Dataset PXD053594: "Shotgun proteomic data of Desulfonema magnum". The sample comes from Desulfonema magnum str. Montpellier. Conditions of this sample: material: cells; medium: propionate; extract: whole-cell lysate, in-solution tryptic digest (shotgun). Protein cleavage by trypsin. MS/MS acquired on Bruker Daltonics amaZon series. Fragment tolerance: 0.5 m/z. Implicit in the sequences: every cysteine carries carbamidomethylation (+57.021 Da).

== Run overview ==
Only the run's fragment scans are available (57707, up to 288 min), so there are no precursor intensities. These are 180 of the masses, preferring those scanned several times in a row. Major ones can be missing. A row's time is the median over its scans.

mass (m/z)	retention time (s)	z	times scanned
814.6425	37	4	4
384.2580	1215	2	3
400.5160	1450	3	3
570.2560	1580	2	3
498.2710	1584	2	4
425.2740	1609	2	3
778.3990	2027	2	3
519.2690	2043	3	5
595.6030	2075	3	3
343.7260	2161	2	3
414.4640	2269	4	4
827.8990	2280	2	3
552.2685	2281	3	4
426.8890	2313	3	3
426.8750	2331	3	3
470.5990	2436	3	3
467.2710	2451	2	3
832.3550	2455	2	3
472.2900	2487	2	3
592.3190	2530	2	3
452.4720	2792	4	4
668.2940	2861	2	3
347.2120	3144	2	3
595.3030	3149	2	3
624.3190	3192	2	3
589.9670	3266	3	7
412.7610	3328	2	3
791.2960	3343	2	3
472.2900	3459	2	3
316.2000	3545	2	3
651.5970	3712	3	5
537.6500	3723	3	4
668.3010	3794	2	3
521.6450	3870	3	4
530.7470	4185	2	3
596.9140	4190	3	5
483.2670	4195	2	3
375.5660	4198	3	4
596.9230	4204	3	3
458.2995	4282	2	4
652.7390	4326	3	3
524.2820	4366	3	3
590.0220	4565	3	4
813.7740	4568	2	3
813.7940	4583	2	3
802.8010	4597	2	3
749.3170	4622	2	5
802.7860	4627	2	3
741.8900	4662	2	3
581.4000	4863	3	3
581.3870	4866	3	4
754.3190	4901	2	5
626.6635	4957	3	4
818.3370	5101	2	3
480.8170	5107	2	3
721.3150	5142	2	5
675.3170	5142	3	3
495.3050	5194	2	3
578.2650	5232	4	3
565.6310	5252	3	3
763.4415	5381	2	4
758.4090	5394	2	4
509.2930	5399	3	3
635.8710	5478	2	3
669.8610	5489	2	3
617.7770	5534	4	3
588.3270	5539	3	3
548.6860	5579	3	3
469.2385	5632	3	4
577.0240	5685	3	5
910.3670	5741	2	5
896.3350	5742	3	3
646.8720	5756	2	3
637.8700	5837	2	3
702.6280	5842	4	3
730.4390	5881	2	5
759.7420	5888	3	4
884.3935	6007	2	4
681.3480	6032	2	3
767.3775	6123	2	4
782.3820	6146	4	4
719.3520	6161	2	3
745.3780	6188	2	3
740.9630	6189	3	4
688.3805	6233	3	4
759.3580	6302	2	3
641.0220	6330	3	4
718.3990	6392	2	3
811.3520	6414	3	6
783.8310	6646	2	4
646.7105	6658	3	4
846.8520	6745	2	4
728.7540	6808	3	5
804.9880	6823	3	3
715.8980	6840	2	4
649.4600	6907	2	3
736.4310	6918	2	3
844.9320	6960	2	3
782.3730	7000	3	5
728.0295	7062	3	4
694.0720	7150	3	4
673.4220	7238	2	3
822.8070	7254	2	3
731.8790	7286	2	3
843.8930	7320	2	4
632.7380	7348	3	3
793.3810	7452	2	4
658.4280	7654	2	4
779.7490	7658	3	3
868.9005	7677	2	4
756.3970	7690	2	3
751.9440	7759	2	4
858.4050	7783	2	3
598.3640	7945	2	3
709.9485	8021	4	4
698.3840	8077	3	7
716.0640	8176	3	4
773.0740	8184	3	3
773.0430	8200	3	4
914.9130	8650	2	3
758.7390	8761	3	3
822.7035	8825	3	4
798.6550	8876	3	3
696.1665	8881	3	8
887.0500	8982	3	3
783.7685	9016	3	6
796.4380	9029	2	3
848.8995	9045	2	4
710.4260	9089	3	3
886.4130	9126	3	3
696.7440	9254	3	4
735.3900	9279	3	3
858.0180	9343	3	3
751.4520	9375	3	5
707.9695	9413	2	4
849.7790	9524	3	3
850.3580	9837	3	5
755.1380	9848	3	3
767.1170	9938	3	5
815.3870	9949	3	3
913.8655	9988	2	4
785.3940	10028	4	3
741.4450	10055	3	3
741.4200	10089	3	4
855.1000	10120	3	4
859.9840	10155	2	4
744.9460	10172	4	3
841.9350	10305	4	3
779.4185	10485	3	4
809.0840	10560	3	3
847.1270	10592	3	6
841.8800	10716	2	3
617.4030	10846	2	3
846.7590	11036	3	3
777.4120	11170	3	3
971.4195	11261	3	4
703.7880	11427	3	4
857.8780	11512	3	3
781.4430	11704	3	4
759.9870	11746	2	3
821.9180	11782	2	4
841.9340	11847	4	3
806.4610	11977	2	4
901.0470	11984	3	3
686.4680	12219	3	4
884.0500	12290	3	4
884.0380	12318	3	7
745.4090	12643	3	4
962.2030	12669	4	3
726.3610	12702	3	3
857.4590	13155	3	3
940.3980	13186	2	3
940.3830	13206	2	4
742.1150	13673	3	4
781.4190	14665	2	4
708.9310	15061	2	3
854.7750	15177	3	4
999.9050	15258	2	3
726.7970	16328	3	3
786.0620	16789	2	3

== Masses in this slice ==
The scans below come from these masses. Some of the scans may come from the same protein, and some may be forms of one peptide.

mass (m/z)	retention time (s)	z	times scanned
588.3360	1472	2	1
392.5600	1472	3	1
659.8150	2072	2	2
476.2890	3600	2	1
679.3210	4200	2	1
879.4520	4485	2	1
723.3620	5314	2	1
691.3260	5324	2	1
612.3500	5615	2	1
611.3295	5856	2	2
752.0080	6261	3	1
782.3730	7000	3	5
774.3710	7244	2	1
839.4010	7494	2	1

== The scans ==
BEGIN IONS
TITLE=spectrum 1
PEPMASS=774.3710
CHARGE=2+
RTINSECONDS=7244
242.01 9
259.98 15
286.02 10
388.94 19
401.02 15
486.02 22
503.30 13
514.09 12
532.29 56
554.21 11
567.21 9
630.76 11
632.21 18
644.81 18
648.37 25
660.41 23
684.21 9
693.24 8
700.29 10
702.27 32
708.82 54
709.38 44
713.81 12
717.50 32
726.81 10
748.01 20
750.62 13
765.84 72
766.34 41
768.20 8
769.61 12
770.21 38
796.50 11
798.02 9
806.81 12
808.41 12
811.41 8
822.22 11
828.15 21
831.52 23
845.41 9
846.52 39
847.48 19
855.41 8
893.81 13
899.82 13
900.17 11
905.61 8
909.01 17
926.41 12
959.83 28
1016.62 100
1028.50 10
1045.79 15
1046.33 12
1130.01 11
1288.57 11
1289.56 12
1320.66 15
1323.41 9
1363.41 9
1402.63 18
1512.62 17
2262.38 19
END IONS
Matches:
- MPGMDGIETLNEIK: high, 99%
Labelled peaks: 503.30 -> y4, 717.50 -> y6, 846.52 -> y7, 959.83 -> y8, 1016.62 -> y9, 632.21 -> y11++, 660.41 -> y12++, 708.82 -> y13++, 286.02 -> b3, 532.29 -> b5, 702.27 -> b7, 831.52 -> b8, 1288.57 -> b12, 514.09 -> b5-H2O, 684.21 -> b7-H2O, 765.84 -> prec-H2O++, 766.34 -> prec-NH3++, 847.48 -> y7 isotope, 1289.56 -> b12 isotope

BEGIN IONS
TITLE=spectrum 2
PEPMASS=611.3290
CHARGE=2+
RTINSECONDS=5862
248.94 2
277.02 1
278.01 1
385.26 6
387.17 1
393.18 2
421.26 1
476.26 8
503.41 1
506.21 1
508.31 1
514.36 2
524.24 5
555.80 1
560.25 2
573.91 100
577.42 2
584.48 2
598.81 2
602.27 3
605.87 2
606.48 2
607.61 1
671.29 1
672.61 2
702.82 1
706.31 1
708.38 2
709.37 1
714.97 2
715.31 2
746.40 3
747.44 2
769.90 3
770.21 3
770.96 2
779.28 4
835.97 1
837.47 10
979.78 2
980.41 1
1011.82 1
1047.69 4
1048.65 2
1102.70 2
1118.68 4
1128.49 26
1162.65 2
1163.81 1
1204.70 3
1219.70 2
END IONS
Matches:
- GHPALTMEPLVG: high, 98%
Labelled peaks: 385.26 -> y4, 514.36 -> y5, 746.40 -> y7, 476.26 -> b5, 837.47 -> b8, 1047.69 -> b10, 1128.49 -> b11-H2O, 1118.68 -> a11, 573.91 -> b11++ or y11-H2O++, 747.44 -> y7 isotope, 1048.65 -> b10 isotope

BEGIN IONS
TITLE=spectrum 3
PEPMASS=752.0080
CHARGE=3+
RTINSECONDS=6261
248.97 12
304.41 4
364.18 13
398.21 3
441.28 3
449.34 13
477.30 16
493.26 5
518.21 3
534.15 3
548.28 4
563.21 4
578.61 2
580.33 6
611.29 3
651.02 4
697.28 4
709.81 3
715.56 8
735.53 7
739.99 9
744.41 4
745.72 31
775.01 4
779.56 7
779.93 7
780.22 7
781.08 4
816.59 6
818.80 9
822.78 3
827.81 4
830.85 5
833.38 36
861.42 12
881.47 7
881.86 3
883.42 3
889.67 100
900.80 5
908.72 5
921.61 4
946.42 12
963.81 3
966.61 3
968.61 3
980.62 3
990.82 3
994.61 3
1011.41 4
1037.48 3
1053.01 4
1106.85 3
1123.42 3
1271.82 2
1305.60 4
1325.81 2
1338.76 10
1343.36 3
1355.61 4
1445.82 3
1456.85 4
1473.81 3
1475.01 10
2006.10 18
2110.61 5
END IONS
Matches:
- [-17.0265]-QHDIGYTSVFIEGEKECMK: high, 99%
Labelled peaks: 881.47 -> y7, 441.28 -> y7++, 1456.85 -> y12, 779.56 -> y13++, 889.67 -> y15++, 946.42 -> y16++, 2006.10 -> y17, 364.18 -> b3, 477.30 -> b4, 697.28 -> b6, 994.61 -> y17-H2O++, 1355.61 -> b12-H2O, 449.34 -> a4, 745.72 -> prec-H2O+++

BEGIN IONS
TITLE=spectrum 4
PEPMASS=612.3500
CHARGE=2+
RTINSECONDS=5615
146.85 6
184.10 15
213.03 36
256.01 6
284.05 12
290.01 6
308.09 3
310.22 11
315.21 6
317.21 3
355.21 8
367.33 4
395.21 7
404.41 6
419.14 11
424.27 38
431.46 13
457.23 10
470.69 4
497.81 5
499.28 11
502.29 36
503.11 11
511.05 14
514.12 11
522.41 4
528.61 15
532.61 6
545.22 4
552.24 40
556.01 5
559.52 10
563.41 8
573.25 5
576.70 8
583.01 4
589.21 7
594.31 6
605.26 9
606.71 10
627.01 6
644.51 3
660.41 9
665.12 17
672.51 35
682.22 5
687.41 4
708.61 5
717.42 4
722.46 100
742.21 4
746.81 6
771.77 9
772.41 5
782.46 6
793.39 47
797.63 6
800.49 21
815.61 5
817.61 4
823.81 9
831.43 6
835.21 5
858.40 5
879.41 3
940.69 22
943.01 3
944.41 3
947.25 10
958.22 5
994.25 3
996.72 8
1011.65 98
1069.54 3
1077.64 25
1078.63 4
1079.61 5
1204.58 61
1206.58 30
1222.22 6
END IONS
Matches:
- LVAFAGIQGGYK: high, 99%
Labelled peaks: 310.22 -> y2, 367.33 -> y3, 424.27 -> y4, 552.24 -> y5, 722.46 -> y7, 793.39 -> y8, 940.69 -> y9, 1011.65 -> y10, 556.01 -> y11++, 213.03 -> b2, 284.05 -> b3, 431.46 -> b4, 502.29 -> b5, 559.52 -> b6, 672.51 -> b7, 800.49 -> b8, 1077.64 -> b11, 782.46 -> b8-H2O, 503.11 -> b5 isotope, 1078.63 -> b11 isotope

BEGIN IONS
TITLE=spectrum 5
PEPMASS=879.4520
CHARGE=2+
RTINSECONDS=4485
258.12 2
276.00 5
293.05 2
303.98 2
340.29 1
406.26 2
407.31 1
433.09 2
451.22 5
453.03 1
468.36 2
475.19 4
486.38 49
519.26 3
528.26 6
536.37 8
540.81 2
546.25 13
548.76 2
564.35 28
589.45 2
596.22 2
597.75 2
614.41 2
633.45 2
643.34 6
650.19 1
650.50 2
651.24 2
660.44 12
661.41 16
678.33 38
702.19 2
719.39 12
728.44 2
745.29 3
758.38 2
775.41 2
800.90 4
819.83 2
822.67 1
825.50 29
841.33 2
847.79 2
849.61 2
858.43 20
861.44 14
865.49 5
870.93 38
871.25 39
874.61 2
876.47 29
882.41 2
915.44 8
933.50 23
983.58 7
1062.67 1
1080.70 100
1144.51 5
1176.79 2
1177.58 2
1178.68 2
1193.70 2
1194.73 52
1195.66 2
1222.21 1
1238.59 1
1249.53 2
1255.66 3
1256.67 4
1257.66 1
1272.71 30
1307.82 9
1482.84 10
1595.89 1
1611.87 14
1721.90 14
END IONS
Matches:
- ASYEINPTGPNQPIEK: high, 99%
Labelled peaks: 486.38 -> y4, 614.41 -> y5, 728.44 -> y6, 825.50 -> y7, 983.58 -> y9, 1080.70 -> y10, 1194.73 -> y11, 597.75 -> y11++, 1307.82 -> y12, 451.22 -> b4, 564.35 -> b5, 678.33 -> b6, 775.41 -> b7, 876.47 -> b8, 933.50 -> b9, 1144.51 -> b11, 1272.71 -> b12, 1482.84 -> b14, 1611.87 -> b15, 865.49 -> y8-NH3, 1062.67 -> y10-H2O, 1176.79 -> y11-H2O, 546.25 -> b5-H2O, 660.44 -> b6-H2O, 661.41 -> b6-NH3, 758.38 -> b7-NH3, 858.43 -> b8-H2O, 915.44 -> b9-H2O, 1255.66 -> b12-NH3, 536.37 -> a5, 650.50 -> a6, 870.93 -> prec-H2O++, 1195.66 -> y11 isotope

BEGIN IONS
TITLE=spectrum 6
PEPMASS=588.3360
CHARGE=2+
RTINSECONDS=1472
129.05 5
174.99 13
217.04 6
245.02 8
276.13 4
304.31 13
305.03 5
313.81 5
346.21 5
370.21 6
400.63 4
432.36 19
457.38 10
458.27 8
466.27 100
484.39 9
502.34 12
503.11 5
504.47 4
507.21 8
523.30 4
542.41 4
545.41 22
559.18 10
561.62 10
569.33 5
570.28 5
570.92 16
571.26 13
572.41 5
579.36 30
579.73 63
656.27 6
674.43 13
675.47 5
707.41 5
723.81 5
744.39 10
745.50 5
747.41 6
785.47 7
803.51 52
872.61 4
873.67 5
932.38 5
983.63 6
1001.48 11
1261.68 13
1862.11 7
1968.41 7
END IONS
Matches:
- MLKEEIKER: high, 99%
Labelled peaks: 174.99 -> y1, 304.31 -> y2, 432.36 -> y3, 545.41 -> y4, 674.43 -> y5, 803.51 -> y6, 466.27 -> y7++, 245.02 -> b2, 502.34 -> b4, 744.39 -> b6, 872.61 -> b7, 1001.48 -> b8, 656.27 -> y5-H2O, 785.47 -> y6-H2O, 457.38 -> y7-H2O++, 484.39 -> b4-H2O, 983.63 -> b8-H2O, 217.04 -> a2, 579.73 -> prec-H2O++, 675.47 -> y5 isotope, 745.50 -> b6 isotope

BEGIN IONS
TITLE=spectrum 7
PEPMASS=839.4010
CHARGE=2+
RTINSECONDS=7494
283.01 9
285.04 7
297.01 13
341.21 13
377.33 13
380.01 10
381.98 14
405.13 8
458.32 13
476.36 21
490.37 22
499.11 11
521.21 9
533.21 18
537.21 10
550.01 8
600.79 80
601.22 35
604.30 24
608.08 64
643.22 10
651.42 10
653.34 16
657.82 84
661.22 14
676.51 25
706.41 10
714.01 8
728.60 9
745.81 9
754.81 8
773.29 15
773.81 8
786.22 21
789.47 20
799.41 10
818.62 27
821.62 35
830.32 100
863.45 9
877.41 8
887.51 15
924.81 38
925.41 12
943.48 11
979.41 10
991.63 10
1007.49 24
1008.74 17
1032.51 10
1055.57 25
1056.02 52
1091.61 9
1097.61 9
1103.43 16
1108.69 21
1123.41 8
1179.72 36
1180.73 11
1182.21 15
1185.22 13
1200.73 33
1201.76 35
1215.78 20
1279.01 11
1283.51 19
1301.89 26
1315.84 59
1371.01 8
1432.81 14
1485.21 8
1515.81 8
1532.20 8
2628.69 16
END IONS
Matches:
- LGDGGVATDTDWIMVK: high, 99%
Labelled peaks: 377.33 -> y3, 490.37 -> y4, 676.51 -> y5, 1007.49 -> y8, 1108.69 -> y9, 1179.72 -> y10, 754.81 -> y14++, 887.51 -> b10, 1432.81 -> b14, 1091.61 -> y9-NH3, 773.81 -> y15-H2O++, 653.34 -> b8-H2O, 830.32 -> prec-H2O++, 1180.73 -> y10 isotope

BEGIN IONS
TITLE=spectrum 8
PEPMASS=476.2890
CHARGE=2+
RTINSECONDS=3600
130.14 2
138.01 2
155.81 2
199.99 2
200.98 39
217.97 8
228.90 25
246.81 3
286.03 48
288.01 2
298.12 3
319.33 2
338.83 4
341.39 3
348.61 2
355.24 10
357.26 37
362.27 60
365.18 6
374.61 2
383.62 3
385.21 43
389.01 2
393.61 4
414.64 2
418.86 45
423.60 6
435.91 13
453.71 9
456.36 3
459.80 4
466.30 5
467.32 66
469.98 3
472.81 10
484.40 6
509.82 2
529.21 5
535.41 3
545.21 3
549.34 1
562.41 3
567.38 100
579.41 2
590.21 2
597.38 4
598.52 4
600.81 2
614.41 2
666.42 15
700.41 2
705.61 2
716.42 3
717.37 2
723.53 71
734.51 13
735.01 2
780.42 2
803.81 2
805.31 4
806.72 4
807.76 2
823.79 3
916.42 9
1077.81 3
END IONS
Matches:
- DLGVVLHAK: high, 99%
Labelled peaks: 217.97 -> y2, 355.24 -> y3, 567.38 -> y5, 666.42 -> y6, 723.53 -> y7, 362.27 -> y7++, 418.86 -> y8++, 228.90 -> b2, 286.03 -> b3, 385.21 -> b4, 484.40 -> b5, 597.38 -> b6, 734.51 -> b7, 805.31 -> b8, 466.30 -> b5-H2O, 716.42 -> b7-H2O, 200.98 -> a2, 456.36 -> a5, 467.32 -> prec-H2O++

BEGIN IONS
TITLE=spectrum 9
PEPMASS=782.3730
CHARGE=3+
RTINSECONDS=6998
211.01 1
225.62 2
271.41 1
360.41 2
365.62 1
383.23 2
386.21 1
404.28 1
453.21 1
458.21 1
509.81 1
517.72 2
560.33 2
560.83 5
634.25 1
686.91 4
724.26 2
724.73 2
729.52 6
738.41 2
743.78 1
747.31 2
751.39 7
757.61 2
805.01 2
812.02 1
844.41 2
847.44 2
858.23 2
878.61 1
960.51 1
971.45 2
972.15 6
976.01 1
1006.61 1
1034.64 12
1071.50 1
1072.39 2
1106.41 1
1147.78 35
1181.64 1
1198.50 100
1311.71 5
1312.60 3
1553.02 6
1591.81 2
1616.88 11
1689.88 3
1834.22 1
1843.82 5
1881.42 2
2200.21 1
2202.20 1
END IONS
Matches:
- ILREPDFYLPQEDPDIEAGK: high, 99%
Labelled peaks: 729.52 -> y7, 844.41 -> y8, 1198.50 -> y11, 1311.71 -> y12, 1034.64 -> b8, 1147.78 -> b9, 686.91 -> b11++, 751.39 -> b12++, 1616.88 -> b13, 1312.60 -> y12 isotope

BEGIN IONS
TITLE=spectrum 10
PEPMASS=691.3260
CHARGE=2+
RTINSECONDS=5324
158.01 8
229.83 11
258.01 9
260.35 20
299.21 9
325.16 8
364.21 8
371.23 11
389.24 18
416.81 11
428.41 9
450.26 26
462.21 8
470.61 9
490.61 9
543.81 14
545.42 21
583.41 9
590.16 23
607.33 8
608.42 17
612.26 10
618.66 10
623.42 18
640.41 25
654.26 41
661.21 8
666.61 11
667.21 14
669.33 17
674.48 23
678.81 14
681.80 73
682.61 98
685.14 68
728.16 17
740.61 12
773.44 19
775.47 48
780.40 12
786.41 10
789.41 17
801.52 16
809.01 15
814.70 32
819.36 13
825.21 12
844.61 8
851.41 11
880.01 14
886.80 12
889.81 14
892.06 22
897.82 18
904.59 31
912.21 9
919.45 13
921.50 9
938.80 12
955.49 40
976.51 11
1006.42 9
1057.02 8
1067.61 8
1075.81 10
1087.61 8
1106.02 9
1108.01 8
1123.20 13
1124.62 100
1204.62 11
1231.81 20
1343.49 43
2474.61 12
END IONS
Matches:
- WAGYETEVGEIK: high, 99%
Labelled peaks: 260.35 -> y2, 389.24 -> y3, 545.42 -> y5, 674.48 -> y6, 775.47 -> y7, 904.59 -> y8, 1067.61 -> y9, 1124.62 -> y10, 607.33 -> b5, 371.23 -> y3-H2O, 428.41 -> y4-H2O, 819.36 -> b7-H2O, 450.26 -> a4, 682.61 -> prec-H2O++

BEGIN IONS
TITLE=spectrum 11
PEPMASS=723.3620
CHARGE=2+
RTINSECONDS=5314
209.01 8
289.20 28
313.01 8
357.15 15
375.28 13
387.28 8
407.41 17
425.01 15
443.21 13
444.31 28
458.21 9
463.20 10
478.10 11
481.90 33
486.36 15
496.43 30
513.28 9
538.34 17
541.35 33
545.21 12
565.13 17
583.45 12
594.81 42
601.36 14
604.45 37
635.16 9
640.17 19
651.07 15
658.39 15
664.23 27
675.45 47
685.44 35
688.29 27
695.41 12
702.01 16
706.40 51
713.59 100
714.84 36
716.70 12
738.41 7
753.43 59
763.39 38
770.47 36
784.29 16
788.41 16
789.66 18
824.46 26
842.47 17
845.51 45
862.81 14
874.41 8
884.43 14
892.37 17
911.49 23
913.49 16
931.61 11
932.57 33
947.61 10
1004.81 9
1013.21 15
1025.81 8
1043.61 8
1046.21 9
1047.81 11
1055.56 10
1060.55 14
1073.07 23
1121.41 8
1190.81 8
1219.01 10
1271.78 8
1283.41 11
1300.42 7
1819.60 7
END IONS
Matches:
- SGIGAGASGIACGVIR: high, 99%
Labelled peaks: 387.28 -> y3, 444.31 -> y4, 604.45 -> y5, 675.45 -> y6, 788.41 -> y7, 845.51 -> y8, 932.57 -> y9, 1060.55 -> y11, 594.81 -> y13++, 443.21 -> b6, 601.36 -> b8, 658.39 -> b9, 842.47 -> b11, 1271.78 -> b15, 770.47 -> y7-H2O, 1043.61 -> y11-NH3, 496.43 -> b7-H2O, 753.43 -> b10-H2O, 824.46 -> b11-H2O, 486.36 -> a7

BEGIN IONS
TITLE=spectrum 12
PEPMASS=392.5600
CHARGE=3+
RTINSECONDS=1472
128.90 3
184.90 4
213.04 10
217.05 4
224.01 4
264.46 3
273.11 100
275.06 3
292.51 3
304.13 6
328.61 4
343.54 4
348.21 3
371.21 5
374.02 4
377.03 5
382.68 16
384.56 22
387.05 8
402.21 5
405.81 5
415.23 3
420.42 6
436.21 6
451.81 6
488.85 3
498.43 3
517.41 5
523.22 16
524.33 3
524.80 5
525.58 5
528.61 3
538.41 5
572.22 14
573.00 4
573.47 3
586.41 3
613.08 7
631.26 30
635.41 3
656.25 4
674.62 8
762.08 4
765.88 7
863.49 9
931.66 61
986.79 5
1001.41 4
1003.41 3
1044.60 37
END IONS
Matches:
- MLKEEIKER: high, 99%
Labelled peaks: 304.13 -> y2, 273.11 -> y4++, 402.21 -> y6++, 931.66 -> y7, 1044.60 -> y8, 523.22 -> y8++, 631.26 -> b5, 415.23 -> y3-NH3

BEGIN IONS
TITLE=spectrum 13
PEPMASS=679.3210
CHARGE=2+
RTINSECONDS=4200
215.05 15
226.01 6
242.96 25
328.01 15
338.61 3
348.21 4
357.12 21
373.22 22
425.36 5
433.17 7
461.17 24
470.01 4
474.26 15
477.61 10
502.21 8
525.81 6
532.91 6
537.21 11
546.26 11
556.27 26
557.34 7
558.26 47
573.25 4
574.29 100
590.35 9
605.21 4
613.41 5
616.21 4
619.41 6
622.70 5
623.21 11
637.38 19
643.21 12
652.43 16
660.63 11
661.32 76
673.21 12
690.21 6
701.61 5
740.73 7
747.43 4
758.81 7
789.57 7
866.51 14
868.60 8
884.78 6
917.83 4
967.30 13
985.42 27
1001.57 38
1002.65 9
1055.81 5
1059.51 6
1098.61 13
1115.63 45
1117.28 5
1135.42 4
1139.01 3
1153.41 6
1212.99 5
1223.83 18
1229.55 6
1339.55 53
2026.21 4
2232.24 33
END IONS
Matches:
- IENPDEWTPEK: high, 99%
Labelled peaks: 373.22 -> y3, 474.26 -> y4, 660.63 -> y5, 789.57 -> y6, 1001.57 -> y8, 1115.63 -> y9, 558.26 -> y9++, 623.21 -> y10++, 242.96 -> b2, 357.12 -> b3, 985.42 -> b8, 643.21 -> y5-NH3, 1098.61 -> y9-NH3, 866.51 -> b7-H2O, 967.30 -> b8-H2O, 215.05 -> a2, 1002.65 -> y8 isotope

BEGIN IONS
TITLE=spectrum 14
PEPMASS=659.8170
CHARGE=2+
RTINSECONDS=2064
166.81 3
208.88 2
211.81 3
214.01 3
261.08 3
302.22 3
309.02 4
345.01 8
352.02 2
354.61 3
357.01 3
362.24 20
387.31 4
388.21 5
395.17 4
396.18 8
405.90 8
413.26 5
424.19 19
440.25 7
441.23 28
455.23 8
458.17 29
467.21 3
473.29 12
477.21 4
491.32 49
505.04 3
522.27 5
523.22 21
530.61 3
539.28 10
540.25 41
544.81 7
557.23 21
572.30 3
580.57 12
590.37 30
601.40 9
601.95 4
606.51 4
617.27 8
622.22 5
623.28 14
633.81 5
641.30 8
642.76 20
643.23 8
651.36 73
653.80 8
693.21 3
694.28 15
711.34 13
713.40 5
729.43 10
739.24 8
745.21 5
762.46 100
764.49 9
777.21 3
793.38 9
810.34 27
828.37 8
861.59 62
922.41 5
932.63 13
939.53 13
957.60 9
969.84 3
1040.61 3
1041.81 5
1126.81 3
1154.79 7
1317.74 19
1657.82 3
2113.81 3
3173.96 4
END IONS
Matches:
- TGNNAVTAVETNK: high, 99%
Labelled peaks: 261.08 -> y2, 362.24 -> y3, 491.32 -> y4, 590.37 -> y5, 762.46 -> y7, 861.59 -> y8, 932.63 -> y9, 387.31 -> b4, 458.17 -> b5, 557.23 -> b6, 729.43 -> b8, 828.37 -> b9, 957.60 -> b10, 473.29 -> y4-H2O, 440.25 -> b5-H2O, 441.23 -> b5-NH3, 539.28 -> b6-H2O, 540.25 -> b6-NH3, 641.30 -> b7-NH3, 711.34 -> b8-H2O, 810.34 -> b9-H2O, 939.53 -> b10-H2O, 1040.61 -> b11-H2O

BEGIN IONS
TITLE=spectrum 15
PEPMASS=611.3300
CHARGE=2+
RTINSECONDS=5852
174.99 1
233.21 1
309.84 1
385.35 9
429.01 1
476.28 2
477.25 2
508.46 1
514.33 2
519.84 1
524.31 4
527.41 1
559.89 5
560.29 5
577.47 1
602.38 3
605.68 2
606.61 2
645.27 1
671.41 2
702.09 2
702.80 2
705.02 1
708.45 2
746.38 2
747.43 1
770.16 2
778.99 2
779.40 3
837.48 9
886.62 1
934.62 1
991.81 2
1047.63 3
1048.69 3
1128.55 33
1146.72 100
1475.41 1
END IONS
Same precursor as scan 2 and at about the same time. The peaks in common include that scan's b5, b8, b10, y4 and y5.
Matches:
- GHPALTMEPLVG: high, 99%
Labelled peaks: 385.35 -> y4, 514.33 -> y5, 476.28 -> b5, 708.45 -> b7, 837.48 -> b8, 1047.63 -> b10, 524.31 -> b10++, 1146.72 -> b11, 560.29 -> b6-NH3, 1128.55 -> b11-H2O, 602.38 -> prec-H2O++

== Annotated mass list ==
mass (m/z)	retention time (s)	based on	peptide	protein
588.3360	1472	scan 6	MLKEEIKER	cdhC
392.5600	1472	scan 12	MLKEEIKER	cdhC
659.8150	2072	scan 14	TGNNAVTAVETNK	FAD dependent oxidoreductase (A0A975BKN5)
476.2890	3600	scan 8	DLGVVLHAK	cdhC
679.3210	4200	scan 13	IENPDEWTPEK	Ketose-bisphosphate aldolase family protein (A0A975GQU4)
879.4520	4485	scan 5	ASYEINPTGPNQPIEK	cdhC
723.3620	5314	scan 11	SGIGAGASGIACGVIR	FAD dependent oxidoreductase (A0A975BKN5)
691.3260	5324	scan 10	WAGYETEVGEIK	Ketose-bisphosphate aldolase family protein (A0A975GQU4)
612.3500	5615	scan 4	LVAFAGIQGGYK	cdhC
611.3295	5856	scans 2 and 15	GHPALTMEPLVG	cdhC
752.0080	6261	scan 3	[-17.0265]-QHDIGYTSVFIEGEKECMK	FAD dependent oxidoreductase (A0A975BKN5)
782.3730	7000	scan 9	ILREPDFYLPQEDPDIEAGK	cdhC
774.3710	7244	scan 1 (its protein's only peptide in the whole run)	MPGMDGIETLNEIK	Two component system response regulator (A0A975BR56) (rests on one peptide)
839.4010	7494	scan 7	LGDGGVATDTDWIMVK	DUF1566 (A0A975BFH1)

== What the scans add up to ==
- Scans 2, 4, 5, 6, 8, 9, 12 and 15: 6 peptides of CO-methylating acetyl-CoA synthase (cdhC, A0A975BGZ4). These scans cover residues 4-15, 109-128, 451-459, 546-561, 681-689 and 726-737 of its 737 residues.
- Scans 3, 11 and 14: 3 peptides of FAD dependent oxidoreductase (dnm_029080, A0A975BKN5). These scans cover residues 47-62, 114-132 and 190-202 of its 445 residues.
- Scans 10 and 13: 2 peptides of Ketose-bisphosphate aldolase family protein (dnm_063300, A0A975GQU4). These scans cover residues 168-179 and 393-403 of its 423 residues.